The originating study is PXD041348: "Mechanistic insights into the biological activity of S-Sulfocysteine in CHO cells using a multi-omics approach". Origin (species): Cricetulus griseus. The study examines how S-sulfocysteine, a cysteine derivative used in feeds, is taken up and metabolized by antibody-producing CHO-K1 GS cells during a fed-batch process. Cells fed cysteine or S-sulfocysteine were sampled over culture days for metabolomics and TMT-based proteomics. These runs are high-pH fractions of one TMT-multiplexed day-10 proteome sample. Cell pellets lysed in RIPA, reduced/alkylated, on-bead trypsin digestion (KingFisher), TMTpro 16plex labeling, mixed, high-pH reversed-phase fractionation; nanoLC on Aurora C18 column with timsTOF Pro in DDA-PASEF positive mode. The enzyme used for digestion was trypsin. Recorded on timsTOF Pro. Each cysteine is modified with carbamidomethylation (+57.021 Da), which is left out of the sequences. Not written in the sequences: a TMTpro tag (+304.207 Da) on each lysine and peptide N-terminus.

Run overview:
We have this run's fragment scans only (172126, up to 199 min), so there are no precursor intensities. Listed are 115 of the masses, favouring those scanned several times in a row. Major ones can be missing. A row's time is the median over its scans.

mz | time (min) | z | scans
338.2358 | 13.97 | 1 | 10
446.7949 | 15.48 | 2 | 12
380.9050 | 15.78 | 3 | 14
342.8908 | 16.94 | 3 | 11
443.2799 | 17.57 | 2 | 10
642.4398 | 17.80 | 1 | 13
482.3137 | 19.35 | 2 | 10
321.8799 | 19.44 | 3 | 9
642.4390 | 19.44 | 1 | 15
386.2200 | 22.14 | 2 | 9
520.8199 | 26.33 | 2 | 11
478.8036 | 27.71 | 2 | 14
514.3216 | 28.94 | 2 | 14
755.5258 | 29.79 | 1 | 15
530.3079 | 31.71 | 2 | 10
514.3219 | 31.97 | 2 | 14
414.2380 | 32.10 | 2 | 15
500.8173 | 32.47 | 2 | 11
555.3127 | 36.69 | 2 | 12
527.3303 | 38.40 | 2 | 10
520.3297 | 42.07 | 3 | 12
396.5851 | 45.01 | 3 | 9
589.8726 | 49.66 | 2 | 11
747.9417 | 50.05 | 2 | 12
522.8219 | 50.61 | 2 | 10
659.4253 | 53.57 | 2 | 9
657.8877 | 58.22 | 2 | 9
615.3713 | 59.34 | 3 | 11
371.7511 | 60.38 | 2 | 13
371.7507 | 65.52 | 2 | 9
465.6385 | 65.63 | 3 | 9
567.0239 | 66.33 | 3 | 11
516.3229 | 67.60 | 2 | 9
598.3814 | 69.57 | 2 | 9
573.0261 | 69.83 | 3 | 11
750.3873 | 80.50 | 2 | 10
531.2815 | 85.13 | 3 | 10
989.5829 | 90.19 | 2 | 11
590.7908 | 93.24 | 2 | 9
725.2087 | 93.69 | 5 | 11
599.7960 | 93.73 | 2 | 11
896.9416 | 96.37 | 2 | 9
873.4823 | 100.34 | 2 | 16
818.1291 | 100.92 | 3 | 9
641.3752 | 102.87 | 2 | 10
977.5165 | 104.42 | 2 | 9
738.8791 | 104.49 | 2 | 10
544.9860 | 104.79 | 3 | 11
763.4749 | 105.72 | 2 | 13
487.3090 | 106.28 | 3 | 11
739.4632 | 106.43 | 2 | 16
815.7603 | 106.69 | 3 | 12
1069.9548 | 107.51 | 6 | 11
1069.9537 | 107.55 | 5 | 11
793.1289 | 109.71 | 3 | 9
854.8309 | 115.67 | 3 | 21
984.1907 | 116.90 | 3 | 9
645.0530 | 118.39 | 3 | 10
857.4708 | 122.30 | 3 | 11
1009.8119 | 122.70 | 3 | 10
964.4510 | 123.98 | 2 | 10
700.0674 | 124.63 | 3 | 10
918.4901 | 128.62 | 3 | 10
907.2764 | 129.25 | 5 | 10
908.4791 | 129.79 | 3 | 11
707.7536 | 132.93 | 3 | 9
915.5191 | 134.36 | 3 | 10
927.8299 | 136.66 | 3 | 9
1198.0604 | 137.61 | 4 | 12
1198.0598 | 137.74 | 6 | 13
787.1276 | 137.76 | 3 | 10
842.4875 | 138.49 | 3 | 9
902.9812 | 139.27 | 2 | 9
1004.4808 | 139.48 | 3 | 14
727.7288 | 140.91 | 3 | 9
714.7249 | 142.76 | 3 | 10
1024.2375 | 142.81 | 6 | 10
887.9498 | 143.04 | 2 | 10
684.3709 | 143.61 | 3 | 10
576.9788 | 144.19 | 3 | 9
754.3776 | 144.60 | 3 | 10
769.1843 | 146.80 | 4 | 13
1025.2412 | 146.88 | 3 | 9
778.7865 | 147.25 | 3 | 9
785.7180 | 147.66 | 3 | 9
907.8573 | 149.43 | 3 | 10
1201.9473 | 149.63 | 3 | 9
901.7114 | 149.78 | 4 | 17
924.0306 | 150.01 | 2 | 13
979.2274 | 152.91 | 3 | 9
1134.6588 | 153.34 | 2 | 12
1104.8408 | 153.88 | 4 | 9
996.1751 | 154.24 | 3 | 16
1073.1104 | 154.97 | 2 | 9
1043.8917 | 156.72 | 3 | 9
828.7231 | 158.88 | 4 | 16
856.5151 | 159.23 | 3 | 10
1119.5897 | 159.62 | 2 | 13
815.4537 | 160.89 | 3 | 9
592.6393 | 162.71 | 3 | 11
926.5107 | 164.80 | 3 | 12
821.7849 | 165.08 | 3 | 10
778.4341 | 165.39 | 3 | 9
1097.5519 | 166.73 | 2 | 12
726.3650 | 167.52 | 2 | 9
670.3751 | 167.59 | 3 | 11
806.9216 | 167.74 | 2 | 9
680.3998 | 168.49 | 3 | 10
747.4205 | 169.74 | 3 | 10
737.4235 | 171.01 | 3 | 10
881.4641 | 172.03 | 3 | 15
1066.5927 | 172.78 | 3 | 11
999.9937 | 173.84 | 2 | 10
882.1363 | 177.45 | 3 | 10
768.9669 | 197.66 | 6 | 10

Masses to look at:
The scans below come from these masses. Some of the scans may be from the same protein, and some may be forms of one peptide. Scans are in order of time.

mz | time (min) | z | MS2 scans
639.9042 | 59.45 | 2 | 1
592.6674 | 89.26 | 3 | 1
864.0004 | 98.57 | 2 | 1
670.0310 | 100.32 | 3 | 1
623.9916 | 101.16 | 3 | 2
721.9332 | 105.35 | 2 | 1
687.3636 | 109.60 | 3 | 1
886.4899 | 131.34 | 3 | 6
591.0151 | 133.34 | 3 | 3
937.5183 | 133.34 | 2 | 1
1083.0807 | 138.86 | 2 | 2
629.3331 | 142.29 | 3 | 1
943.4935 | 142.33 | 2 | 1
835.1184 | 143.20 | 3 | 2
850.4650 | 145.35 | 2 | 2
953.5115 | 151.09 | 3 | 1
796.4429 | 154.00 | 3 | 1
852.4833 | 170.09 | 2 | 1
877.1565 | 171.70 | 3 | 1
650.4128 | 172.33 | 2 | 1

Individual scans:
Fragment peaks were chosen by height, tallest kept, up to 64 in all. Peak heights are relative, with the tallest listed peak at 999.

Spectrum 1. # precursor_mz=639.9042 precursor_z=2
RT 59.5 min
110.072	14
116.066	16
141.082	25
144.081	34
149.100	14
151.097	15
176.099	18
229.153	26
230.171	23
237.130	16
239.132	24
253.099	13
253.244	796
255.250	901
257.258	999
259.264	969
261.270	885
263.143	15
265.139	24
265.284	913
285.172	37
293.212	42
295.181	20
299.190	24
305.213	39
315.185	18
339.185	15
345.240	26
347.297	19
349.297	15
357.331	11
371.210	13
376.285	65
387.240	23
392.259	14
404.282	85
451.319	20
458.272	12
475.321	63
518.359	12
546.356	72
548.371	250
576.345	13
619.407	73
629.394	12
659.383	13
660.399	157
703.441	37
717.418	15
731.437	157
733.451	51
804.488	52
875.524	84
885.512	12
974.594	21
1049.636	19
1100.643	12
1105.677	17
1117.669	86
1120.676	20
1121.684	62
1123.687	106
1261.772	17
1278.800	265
Interpreted peaks: cleaved tag 305.213; a1 376.285; b1 404.282; y1 451.319; b2 475.321; a3 518.359; b3 546.356; y2 548.371; y3 619.407; b4 660.399; a5 703.441; b5 731.437; y4 733.451; y5 804.488; y6 875.524; precursor 1278.800
First choice: VAANAPK - 0.90

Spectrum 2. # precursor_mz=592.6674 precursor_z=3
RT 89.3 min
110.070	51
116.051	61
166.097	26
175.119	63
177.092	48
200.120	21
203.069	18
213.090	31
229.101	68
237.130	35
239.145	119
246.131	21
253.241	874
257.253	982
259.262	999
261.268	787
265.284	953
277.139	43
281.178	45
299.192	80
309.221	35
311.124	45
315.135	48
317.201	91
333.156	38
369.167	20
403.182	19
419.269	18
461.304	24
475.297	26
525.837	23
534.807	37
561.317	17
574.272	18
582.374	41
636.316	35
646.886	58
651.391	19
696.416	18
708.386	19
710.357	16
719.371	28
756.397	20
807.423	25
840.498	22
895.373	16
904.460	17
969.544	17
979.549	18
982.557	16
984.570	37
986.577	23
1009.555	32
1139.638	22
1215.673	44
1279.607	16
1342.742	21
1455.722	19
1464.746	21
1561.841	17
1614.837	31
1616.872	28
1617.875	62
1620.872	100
Interpreted peaks: y1 175.119; b4++ 534.807; y4 561.317; b3 636.316; y5 708.386; b5 1215.673; y8 1342.742
First choice: ESDKFICIR - 0.55 or something unlisted - 0.45

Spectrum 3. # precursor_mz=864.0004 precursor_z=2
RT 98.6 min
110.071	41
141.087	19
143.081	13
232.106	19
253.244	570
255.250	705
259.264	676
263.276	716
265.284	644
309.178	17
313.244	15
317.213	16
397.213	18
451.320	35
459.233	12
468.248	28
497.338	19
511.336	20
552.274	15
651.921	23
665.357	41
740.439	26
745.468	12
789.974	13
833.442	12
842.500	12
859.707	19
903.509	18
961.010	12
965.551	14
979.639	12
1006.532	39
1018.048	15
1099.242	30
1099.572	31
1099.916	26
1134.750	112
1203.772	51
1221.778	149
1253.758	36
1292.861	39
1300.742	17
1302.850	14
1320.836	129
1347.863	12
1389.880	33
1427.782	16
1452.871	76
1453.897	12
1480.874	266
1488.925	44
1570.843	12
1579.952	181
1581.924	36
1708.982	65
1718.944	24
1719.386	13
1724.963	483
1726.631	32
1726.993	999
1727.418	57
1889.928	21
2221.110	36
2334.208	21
Interpreted peaks: b7-H2O++ 651.921; b5 1134.750; b6-H2O 1203.772; b6 1221.778; b7-H2O 1302.850; b7 1320.836; b8 1480.874; b9 1579.952; precursor 1726.993
First choice: KGQVLSVCVE - 0.75 or something unlisted - 0.25

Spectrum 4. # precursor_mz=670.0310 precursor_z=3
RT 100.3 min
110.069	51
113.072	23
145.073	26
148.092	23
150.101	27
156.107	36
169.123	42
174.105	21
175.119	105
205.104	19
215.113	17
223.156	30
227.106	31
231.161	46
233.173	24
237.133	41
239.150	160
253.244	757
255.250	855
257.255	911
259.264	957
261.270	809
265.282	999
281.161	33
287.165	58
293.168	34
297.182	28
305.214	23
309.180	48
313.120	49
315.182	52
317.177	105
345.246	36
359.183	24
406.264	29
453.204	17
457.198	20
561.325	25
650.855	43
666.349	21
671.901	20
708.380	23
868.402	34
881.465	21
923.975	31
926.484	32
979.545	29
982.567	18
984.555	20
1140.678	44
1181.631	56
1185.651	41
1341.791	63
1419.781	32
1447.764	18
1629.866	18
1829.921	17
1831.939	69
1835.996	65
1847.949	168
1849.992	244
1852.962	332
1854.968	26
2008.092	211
Interpreted peaks: y1 175.119; y4++ 281.161; cleaved tag 305.214; b1 406.264; y4 561.325; b6++ 650.855; b3 666.349; y5 708.380; b5 868.402; y6 1140.678; a7 1419.781; b7 1447.764; precursor 2008.092
First choice: TMESDKFICIR - 0.70 or something unlisted - 0.30

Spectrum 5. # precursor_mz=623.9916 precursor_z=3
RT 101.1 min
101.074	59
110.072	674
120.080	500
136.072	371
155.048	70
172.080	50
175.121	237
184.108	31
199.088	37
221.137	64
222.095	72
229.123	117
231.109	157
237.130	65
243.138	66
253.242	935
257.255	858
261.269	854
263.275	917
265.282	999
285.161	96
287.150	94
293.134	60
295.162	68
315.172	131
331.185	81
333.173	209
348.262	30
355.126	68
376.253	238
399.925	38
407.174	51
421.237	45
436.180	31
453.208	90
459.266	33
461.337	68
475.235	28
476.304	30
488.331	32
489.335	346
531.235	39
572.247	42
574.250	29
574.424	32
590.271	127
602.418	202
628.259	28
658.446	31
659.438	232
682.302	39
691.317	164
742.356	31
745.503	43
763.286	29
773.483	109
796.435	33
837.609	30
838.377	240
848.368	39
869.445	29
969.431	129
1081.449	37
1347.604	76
Interpreted peaks: imm(H) 110.072; imm(F) 120.080; y1 175.121; a1 348.262; b1 376.253; int QMF 407.174; y3-NH3 436.180; y3 453.208; a2 461.337; b2 489.335; y4-H2O 572.247; a3 574.424; y4 590.271; b3 602.418; b4 659.438; y11-H2O++ 682.302; y5 691.317; b5 773.483; y6 838.377; y7 969.431
First choice: AILGNQMFTHYDR - 0.99

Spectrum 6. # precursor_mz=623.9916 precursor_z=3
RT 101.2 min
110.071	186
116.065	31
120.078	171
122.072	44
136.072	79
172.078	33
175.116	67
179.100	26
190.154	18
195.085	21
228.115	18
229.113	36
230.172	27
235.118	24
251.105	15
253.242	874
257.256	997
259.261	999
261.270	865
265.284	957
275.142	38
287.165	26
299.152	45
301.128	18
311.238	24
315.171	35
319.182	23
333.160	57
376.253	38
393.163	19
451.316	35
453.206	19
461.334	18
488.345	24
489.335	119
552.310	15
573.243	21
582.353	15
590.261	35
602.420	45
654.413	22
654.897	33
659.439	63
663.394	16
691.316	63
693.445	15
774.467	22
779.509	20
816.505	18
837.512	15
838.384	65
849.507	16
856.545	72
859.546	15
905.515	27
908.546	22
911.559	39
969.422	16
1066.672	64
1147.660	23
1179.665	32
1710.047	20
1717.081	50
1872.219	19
The same precursor as scan 5 and at about the same time. Shared peaks include scan 5's b3, b4, y1, y3, y4, y5, y6 and y7.
Interpreted peaks: imm(H) 110.071; imm(F) 120.078; y1 175.116; b1 376.253; y3 453.206; a2 461.334; b2 489.335; y4-NH3 573.243; y4 590.261; b3 602.420; b4 659.439; y5 691.316; y6 838.384; y7 969.422; b8 1179.665
First choice: AILGNQMFTHYDR - 0.90

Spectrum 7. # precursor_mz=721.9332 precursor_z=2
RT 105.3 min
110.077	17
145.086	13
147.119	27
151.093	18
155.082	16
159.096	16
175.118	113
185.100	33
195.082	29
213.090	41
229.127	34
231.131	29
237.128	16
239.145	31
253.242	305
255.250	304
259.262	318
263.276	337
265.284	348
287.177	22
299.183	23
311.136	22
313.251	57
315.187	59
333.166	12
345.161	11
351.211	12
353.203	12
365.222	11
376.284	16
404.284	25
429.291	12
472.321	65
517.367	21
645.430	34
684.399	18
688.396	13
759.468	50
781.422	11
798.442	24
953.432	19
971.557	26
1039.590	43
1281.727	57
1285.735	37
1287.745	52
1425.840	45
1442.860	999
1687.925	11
Interpreted peaks: y1 175.118; a1 376.284; b1 404.284; y4 472.321; b2 517.367; b3 645.430; y6 684.399; b4 759.468; y7-NH3 781.422; y7 798.442; b6 971.557; y9 1039.590; precursor 1442.860
First choice: VLQNPDLALR - 0.85 or something unlisted - 0.15

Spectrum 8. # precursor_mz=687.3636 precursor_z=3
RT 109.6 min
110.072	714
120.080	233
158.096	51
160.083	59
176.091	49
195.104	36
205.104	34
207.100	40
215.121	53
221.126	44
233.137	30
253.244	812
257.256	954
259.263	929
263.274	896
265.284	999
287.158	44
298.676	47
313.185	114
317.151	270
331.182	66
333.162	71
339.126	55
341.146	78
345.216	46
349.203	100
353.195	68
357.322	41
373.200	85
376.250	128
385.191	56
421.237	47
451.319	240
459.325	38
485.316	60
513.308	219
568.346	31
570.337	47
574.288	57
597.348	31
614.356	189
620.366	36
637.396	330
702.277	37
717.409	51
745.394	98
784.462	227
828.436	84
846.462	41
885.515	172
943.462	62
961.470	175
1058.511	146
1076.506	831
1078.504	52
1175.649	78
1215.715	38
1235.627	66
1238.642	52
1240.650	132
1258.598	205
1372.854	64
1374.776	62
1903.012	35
Interpreted peaks: imm(H) 110.072; imm(F) 120.080; b3-H2O++ 298.676; b4++ 373.200; b1 376.250; y1 451.319; a2 485.316; b2 513.308; b3 614.356; y2-NH3 620.366; y2 637.396; b4 745.394; y3 784.462; b5-H2O 828.436; y4 885.515; b6-H2O 943.462; b6 961.470; b7 1076.506; b9-H2O 1258.598
First choice: AHTMTDDVTFWK - 0.99

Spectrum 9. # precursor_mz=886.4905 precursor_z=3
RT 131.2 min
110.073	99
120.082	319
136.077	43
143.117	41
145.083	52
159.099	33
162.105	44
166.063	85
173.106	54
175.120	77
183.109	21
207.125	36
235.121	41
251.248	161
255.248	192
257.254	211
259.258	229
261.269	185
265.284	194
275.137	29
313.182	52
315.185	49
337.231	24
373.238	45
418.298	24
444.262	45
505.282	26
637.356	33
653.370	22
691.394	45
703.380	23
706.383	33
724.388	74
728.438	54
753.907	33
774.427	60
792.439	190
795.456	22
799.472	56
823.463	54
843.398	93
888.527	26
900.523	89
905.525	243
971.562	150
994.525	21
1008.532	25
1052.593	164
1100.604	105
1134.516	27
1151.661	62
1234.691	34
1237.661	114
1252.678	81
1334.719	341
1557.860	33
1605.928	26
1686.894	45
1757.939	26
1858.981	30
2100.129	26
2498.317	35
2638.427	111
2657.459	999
Interpreted peaks: imm(H) 110.073; imm(F) 120.082; y2++ 145.083; y1 175.120; int PH-CO 207.125; int PH 235.121; b1 418.298; b4 691.394; y14++ 703.380; y7 728.438; y15++ 753.907; b5-H2O 774.427; b5 792.439; y8 799.472; y9 900.523; b6 905.525; y10 971.562; b7 1052.593; y11 1100.604; b8 1151.661; b9-H2O 1234.691; y12 1237.661; y13 1334.719; b12 1557.860; b13 1686.894; b14 1757.939; b15 1858.981; b18 2100.129; precursor 2657.459
First choice: ISGETIFVTAPHEATAGIIGVNR - 0.99

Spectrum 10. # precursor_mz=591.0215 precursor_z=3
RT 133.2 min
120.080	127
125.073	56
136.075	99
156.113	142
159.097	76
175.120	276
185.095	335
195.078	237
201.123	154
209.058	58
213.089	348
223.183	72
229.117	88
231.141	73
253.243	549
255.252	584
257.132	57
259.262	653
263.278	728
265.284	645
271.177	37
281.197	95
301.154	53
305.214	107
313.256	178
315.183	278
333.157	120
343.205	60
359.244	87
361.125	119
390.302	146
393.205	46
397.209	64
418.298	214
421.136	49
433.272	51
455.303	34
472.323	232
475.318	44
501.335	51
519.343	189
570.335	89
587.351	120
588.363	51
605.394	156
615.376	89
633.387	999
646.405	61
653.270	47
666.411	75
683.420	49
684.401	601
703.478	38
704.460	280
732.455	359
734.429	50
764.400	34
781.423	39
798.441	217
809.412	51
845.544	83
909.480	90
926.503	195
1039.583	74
Against scan 7, the neutral mass is about 328.19 Da heavier. The peaks in common include scan 7's y1, y4, y6, y7 and y9. Shifted by that mass: that scan's b2 to 845.544 (b5 here).
Interpreted peaks: y1 175.120; y2-NH3 271.177; cleaved tag 305.214; y3 359.244; a1 390.302; int PDLA 397.209; b1 418.298; y4-NH3 455.303; y4 472.323; b2-H2O 501.335; b2 519.343; y5 587.351; a3 605.394; b3-H2O 615.376; b3 633.387; y6 684.401; a4 704.460; b4 732.455; y7-NH3 781.423; y7 798.441; b5 845.544; y8-NH3 909.480; y8 926.503; y9 1039.583
First choice: ITNVLQNPDLALR - 0.90

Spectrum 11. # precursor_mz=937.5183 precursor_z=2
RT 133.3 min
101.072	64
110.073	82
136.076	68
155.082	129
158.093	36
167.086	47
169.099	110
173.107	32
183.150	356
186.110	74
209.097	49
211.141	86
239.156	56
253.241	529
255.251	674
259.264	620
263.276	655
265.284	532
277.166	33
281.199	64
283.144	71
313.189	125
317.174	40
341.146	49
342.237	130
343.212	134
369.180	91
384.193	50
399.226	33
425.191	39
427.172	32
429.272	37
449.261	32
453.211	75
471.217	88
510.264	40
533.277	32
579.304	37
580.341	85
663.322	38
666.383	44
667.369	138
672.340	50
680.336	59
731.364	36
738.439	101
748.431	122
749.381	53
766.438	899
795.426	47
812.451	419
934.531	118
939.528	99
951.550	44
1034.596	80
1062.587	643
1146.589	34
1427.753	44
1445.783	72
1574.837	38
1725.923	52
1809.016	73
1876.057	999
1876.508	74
Interpreted peaks: imm(Q) 101.072; y3 342.237; int TSPL 399.226; y4 429.272; int PGQTS 471.217; b2 580.341; b3 667.369; b4-H2O 748.431; b4 766.438; y8-NH3 795.426; y8 812.451; b6 934.531; a7 1034.596; b7 1062.587; b11-H2O 1427.753; b11 1445.783; b14-NH3 1725.923
First choice: FQSVPAQPGQTSPLL - 0.99

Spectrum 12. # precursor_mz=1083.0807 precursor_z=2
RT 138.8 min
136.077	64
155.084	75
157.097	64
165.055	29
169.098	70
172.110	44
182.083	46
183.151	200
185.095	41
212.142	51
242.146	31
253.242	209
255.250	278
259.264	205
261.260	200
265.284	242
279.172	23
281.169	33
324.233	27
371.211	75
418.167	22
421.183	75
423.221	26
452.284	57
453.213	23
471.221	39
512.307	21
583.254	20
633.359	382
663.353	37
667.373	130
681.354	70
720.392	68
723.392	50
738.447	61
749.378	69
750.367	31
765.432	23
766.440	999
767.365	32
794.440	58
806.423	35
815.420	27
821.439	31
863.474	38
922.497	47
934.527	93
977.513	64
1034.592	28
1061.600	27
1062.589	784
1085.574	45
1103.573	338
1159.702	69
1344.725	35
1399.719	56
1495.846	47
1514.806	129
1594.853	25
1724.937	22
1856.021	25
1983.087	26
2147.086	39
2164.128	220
Against scan 11, the neutral mass is about 291.12 Da heavier. The peaks in common include scan 11's b3, b4, b6 and b7. Moved by the same mass: that scan's y3 to 633.359 (y5 here), y4 to 720.392 (y6 here), y8 to 1103.573 (y10 here).
Interpreted peaks: imm(Y) 136.077; int PA 169.098; y1 182.083; y3 423.221; b1 452.284; int PGQTS 471.221; y5 633.359; b3 667.373; y6 720.392; a4 738.447; b4 766.440; y7 821.439; b6 934.527; a7 1034.592; b7 1062.589; y10 1103.573; b10 1344.725; y13 1399.719; b14-H2O 1724.937; b15 1856.021
First choice: FQSVPAQPGQTSPLLQY - 0.99

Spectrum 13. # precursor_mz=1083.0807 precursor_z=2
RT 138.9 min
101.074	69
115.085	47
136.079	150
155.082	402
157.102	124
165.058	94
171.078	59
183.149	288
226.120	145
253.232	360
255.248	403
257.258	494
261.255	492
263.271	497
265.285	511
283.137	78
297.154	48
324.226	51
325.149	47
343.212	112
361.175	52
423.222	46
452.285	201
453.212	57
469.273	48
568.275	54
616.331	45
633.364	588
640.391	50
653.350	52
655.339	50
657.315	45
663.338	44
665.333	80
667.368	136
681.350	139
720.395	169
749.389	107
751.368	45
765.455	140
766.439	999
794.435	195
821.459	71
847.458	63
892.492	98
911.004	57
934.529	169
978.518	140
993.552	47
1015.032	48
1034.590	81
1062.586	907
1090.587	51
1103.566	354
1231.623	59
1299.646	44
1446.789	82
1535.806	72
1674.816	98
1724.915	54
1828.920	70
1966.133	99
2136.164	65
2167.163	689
The same precursor as scan 12 and at about the same time. The peaks in common include that scan's b3, b4, b6, b7, y3, y5, y6 and y10.
Interpreted peaks: int QPG 283.137; int PAQ 297.154; int PLL 324.226; y3 423.222; b1 452.285; y5-NH3 616.331; y5 633.364; b3 667.368; y6 720.395; b4 766.439; b6 934.529; a7 1034.590; b7 1062.586; y10 1103.566; y11 1231.623; b14-H2O 1724.915
First choice: FQSVPAQPGQTSPLLQY - 0.99

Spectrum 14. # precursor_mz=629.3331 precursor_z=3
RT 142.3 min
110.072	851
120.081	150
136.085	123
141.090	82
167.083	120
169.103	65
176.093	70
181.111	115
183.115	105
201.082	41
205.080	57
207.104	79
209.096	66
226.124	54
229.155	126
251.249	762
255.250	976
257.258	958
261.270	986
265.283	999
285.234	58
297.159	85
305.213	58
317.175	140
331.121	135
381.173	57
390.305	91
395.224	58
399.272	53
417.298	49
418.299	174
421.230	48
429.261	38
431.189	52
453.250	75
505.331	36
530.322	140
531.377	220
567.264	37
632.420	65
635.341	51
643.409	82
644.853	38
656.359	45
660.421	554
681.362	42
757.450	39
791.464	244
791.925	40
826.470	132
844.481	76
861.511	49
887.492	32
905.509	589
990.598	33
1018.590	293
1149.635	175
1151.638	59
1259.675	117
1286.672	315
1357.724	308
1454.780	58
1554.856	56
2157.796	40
Interpreted peaks: imm(H) 110.072; y2 205.080; cleaved tag 305.213; a1 390.305; b1 418.299; b2 531.377; a3 632.420; b8-NH3++ 635.341; b3 660.421; b4 791.464; b11++ 791.925; b5-H2O 887.492; b5 905.509; a6 990.598; b6 1018.590; b7 1149.635; b8 1286.672; b9 1357.724; b10 1454.780
First choice: LLEMNLMHAPQVAD - 0.99

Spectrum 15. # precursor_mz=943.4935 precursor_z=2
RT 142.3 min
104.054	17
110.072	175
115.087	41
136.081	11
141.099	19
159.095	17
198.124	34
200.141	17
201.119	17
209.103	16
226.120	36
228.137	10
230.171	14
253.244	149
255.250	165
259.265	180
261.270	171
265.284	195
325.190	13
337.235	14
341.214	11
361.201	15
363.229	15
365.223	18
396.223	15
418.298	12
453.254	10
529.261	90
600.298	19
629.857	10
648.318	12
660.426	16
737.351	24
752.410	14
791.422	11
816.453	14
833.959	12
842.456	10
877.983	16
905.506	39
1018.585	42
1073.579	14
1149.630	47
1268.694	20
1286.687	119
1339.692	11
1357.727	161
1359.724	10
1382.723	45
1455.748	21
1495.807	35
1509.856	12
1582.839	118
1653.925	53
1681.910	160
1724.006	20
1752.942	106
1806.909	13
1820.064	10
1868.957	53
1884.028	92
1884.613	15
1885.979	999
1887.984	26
The same neutral mass as scan 14, in a different charge state and at about the same time. Shared peaks include scan 14's b1, b3, b5, b6, b7, b8 and b9.
Interpreted peaks: imm(M) 104.054; imm(H) 110.072; int APQV 396.223; b1 418.298; y5 529.261; y6 600.298; b3 660.426; y7 737.351; b5 905.506; b6 1018.585; b7 1149.630; b8 1286.687; b9 1357.727; b11 1582.839; b12 1681.910; b13 1752.942; precursor 1885.979
First choice: LLEMNLMHAPQVAD - 0.99

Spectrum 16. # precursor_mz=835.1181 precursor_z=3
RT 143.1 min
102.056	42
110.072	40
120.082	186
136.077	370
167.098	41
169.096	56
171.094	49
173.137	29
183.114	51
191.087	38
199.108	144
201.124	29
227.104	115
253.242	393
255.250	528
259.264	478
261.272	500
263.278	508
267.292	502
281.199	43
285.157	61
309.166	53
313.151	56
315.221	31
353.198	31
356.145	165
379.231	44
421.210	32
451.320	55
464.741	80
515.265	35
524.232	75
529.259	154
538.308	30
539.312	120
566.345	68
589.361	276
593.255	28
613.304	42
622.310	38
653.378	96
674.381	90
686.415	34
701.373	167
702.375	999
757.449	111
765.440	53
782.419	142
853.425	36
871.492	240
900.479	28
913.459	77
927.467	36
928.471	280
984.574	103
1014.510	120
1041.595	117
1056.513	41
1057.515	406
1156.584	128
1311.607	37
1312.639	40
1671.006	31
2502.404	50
Interpreted peaks: imm(E) 102.056; imm(F) 120.082; y1 451.320; y2 566.345; b3 589.361; y3 653.378; b4 686.415; b5 757.449; y4 782.419; b6 871.492; y5 913.459; b7 984.574; y6 1014.510; b8 1041.595
First choice: GINPANIGFSTLTMESDK - 0.99

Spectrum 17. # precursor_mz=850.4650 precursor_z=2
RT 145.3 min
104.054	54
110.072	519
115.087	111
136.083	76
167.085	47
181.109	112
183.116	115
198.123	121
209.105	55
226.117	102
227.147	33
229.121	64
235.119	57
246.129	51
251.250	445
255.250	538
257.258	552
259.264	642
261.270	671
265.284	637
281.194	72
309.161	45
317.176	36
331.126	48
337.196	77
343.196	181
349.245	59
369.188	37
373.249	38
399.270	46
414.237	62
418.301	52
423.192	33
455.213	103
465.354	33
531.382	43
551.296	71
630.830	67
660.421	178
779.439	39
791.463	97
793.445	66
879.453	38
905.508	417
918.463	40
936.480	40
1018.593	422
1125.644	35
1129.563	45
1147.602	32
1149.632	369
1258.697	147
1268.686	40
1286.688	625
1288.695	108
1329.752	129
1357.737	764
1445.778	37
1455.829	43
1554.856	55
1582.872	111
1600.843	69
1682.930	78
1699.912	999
Against scan 15, this peptide measures about 186.06 Da lighter. The peaks in common include that scan's b1, b3, b5, b6, b7, b8, b9 and b11. Moved by the same mass: that scan's y5 to 343.196 (y3 here), y6 to 414.237 (y4 here), y7 to 551.296 (y5 here).
Interpreted peaks: imm(M) 104.054; imm(H) 110.072; y2-NH3 229.121; y3 343.196; y4 414.237; b1 418.301; b2 531.382; y5 551.296; b3 660.421; b4 791.463; b5 905.508; b6 1018.593; b7 1149.632; a8 1258.697; b8-H2O 1268.686; b8 1286.688; b9 1357.737; b11 1582.872; precursor 1699.912
First choice: LLEMNLMHAPQV - 0.99

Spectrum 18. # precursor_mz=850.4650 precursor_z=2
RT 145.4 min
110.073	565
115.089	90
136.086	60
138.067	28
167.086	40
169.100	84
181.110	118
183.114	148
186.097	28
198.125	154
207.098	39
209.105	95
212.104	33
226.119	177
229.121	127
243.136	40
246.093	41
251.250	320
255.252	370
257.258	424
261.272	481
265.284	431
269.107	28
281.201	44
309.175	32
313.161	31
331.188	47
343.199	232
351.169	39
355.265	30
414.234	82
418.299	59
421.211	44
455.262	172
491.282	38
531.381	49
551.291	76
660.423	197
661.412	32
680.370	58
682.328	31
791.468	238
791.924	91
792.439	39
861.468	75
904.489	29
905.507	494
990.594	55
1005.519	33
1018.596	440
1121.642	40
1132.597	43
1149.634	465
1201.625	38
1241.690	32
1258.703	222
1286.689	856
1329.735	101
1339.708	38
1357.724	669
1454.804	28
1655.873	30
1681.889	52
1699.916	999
Same precursor as scan 17 and at about the same time. The peaks in common include scan 17's b5, b6, b7, b8, b9, y3, y4 and y5.
Interpreted peaks: imm(H) 110.073; int HA-CO 181.110; int PQ-CO 198.125; int HA 209.105; int PQ 226.119; y2-NH3 229.121; int MH 269.107; y3 343.199; y4 414.234; b1 418.299; b2 531.381; y5 551.291; b3 660.423; y6 682.328; b4 791.468; b11++ 791.924; b5 905.507; a6 990.594; b6 1018.596; a7 1121.642; b7-NH3 1132.597; b7 1149.634; a8 1258.703; b8 1286.689; a9 1329.735; b9-H2O 1339.708; b9 1357.724; precursor 1699.916
First choice: LLEMNLMHAPQV - 0.99

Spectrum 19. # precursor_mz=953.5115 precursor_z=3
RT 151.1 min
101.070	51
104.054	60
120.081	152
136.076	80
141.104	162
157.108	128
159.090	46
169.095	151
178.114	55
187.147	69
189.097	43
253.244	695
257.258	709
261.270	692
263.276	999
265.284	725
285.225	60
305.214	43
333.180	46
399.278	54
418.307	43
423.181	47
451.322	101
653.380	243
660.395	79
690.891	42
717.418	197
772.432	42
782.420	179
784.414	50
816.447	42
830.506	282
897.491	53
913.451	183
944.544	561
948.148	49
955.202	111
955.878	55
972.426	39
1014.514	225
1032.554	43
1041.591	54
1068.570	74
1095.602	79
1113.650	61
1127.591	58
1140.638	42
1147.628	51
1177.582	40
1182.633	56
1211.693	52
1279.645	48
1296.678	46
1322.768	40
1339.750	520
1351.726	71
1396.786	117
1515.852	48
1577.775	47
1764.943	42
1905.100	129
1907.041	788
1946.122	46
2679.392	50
Against scan 16, this peptide measures about 355.18 Da heavier. Recurring here: scan 16's y1, y3, y4, y5 and y6. Moved by the same mass: that scan's b3 to 944.544 (b6 here), b4 to 1041.591 (b7 here), b7 to 1339.750 (b10 here), b8 to 1396.786 (b11 here).
Interpreted peaks: imm(Q) 101.070; imm(M) 104.054; imm(F) 120.081; cleaved tag 305.214; y1 451.322; y3 653.380; b3 660.395; b4 717.418; y4 782.420; b5 830.506; y5 913.451; b6 944.544; y6 1014.514; b7 1041.591; b8-NH3 1095.602; y7 1127.591; b10 1339.750; b11 1396.786
First choice: QNLGINPANIGFSTLTMESDK - 0.99

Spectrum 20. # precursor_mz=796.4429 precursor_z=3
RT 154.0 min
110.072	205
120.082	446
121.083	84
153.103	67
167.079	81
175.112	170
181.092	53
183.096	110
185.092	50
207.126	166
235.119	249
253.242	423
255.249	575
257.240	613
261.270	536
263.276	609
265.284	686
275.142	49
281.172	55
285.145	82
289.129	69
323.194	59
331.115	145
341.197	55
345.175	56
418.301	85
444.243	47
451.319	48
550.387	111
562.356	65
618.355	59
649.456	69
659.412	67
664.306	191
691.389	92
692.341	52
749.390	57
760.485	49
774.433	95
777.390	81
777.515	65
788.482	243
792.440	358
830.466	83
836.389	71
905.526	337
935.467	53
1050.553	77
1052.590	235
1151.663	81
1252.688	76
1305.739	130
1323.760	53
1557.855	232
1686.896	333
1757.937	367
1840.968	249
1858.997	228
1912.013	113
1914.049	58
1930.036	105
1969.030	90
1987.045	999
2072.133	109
Relative to scan 9, this peptide measures about 270.14 Da lighter. The peaks in common include scan 9's b5, b6, b7, b8, b12, b13, b14 and b15. Moved by the same mass: that scan's y11 to 830.466 (y9 here).
Interpreted peaks: imm(H) 110.072; imm(F) 120.082; int PH-CO 207.126; int PH 235.119; b1 418.301; b3 562.356; b4 691.389; b5-H2O 774.433; b5 792.440; y9 830.466; b6 905.526; b18++ 1050.553; b7 1052.590; b8 1151.663; b9 1252.688; b10-H2O 1305.739; b10 1323.760; b12 1557.855; b13 1686.896; b14 1757.937; b15-H2O 1840.968; b15 1858.997; b16-H2O 1912.013; b16 1930.036; b17-H2O 1969.030; b17 1987.045
First choice: ISGETIFVTAPHEATAGIIGV - 0.99

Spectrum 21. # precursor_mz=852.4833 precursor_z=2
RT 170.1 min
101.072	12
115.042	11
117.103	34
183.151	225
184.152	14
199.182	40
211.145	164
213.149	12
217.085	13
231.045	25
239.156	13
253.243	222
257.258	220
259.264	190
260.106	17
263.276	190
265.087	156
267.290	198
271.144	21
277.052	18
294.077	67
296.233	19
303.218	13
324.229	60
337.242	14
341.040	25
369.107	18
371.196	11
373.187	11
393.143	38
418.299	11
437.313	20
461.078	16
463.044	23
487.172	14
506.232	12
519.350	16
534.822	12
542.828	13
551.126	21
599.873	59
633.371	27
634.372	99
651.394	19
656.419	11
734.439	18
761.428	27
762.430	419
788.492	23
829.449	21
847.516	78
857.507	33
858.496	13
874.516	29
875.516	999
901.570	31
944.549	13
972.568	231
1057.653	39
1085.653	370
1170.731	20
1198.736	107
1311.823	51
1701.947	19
Interpreted peaks: imm(Q) 101.072; int LP-CO 183.151; int LP-CO 13C 184.152; int LP 211.145; int VC 260.106; y2 294.077; int LPL 324.229; y3 393.143; b1 418.299; int LPLI 437.313; y4 506.232; b2 519.350; b3 634.372; a4 734.439; b4 762.430; y7 829.449; a5 847.516; b5-H2O 857.507; b5-NH3 858.496; b5 875.516; b6 972.568; a7 1057.653; b7 1085.653; b8 1198.736; b9 1311.823
First choice: LTDQLPLIIVCD - 0.99

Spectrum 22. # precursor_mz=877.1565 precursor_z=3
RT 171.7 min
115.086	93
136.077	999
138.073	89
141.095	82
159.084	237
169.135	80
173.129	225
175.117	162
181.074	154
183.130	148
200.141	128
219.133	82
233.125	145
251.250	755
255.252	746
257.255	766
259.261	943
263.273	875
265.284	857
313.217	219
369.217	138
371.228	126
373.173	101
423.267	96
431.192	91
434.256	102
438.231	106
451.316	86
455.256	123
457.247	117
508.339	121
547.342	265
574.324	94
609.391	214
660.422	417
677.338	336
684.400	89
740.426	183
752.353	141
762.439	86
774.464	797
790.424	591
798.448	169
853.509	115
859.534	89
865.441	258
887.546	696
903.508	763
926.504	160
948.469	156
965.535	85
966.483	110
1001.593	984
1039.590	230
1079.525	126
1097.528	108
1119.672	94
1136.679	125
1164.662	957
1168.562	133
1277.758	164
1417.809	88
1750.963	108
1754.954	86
Against scan 10, the neutral mass is about 858.41 Da heavier. Recurring here: that scan's y1, y6, y7, y8 and y9.
Interpreted peaks: imm(Y) 136.077; y1 175.117; b1 434.256; b3 677.338; y6 684.400; b4 790.424; y7 798.448; b5 903.508; y8 926.504; y9 1039.590
First choice: EENIIPYITNVLQNPDLALR - 0.90

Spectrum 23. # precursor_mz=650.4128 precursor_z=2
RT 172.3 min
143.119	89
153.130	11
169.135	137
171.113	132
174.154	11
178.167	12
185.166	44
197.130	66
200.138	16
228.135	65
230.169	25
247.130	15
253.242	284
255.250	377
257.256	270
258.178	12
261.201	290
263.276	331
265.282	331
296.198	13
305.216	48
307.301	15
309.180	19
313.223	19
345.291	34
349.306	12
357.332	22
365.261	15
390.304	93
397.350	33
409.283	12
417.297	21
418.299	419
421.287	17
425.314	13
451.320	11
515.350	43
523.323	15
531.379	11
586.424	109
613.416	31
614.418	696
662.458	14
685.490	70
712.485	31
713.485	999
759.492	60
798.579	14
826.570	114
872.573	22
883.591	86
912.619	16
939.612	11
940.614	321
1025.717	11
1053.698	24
Interpreted peaks: int IG-CO 143.119; int PV-CO 169.135; int IG 171.113; int PV 197.130; int IGG 228.135; y2 247.130; int PVV 296.198; cleaved tag 305.216; a1 390.304; int PVVI 409.283; b1 418.299; b2 515.350; int PVVIGG 523.323; a3 586.424; b3 614.418; a4 685.490; b4 713.485; a5 798.579; b5 826.570; b6 883.591; a7 912.619; b7 940.614; b8 1053.698
First choice: LPVVIGGLLD - 0.99

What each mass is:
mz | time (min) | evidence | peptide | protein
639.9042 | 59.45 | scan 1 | VAANAPK | Clathrin heavy chain 1 (A0A061I1I7)
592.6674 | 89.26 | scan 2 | ESDKFICIR (uncertain) | Clathrin heavy chain 1 (A0A061I1I7), if the peptide is right
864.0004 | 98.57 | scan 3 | KGQVLSVCVE (uncertain) | Clathrin heavy chain 1 (A0A061I1I7), if the peptide is right
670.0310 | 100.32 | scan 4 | TMESDKFICIR (uncertain) | Clathrin heavy chain 1 (A0A061I1I7), if the peptide is right
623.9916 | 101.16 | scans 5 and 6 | AILGNQMFTHYDR | Clathrin heavy chain 1 (A0A061I1I7)
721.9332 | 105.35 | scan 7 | VLQNPDLALR | Clathrin heavy chain 1 (A0A061I1I7)
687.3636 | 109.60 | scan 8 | AHTMTDDVTFWK | Clathrin heavy chain 1 (A0A061I1I7)
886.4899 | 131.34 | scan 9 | ISGETIFVTAPHEATAGIIGVNR | Clathrin heavy chain 1 (A0A061I1I7)
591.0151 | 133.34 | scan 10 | ITNVLQNPDLALR | Clathrin heavy chain 1 (A0A061I1I7)
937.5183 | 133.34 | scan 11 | FQSVPAQPGQTSPLL | Clathrin heavy chain 1 (A0A061I1I7)
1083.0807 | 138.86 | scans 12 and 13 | FQSVPAQPGQTSPLLQY | Clathrin heavy chain 1 (A0A061I1I7)
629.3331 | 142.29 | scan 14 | LLEMNLMHAPQVAD | Clathrin heavy chain 1 (A0A061I1I7)
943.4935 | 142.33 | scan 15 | LLEMNLMHAPQVAD | Clathrin heavy chain 1 (A0A061I1I7)
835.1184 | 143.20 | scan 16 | GINPANIGFSTLTMESDK | Clathrin heavy chain 1 (A0A061I1I7)
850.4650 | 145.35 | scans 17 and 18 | LLEMNLMHAPQV | Clathrin heavy chain 1 (A0A061I1I7)
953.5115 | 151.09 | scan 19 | QNLGINPANIGFSTLTMESDK | Clathrin heavy chain 1 (A0A061I1I7)
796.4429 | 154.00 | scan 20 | ISGETIFVTAPHEATAGIIGV | Clathrin heavy chain 1 (A0A061I1I7)
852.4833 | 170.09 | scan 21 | LTDQLPLIIVCD | Clathrin heavy chain 1 (A0A061I1I7)
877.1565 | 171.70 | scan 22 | EENIIPYITNVLQNPDLALR | Clathrin heavy chain 1 (A0A061I1I7)
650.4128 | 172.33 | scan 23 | LPVVIGGLLD | Clathrin heavy chain 1 (A0A061I1I7)

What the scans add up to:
- Scans 1, 5, 6, 7, 8, 9, 10, 11, 12, 13, 14, 15, 16, 17, 18, 19, 20, 21, 22 and 23: 16 peptides of Clathrin heavy chain 1 (H671_7g18204, A0A061I1I7). These scans cover residues 675-695, 760-771, 957-979, 990-1009, 1042-1048, 1060-1076, 1243-1269, 1427-1438 and 1471-1480 of its 2334 residues. Scans 2, 3 and 4 may belong here too.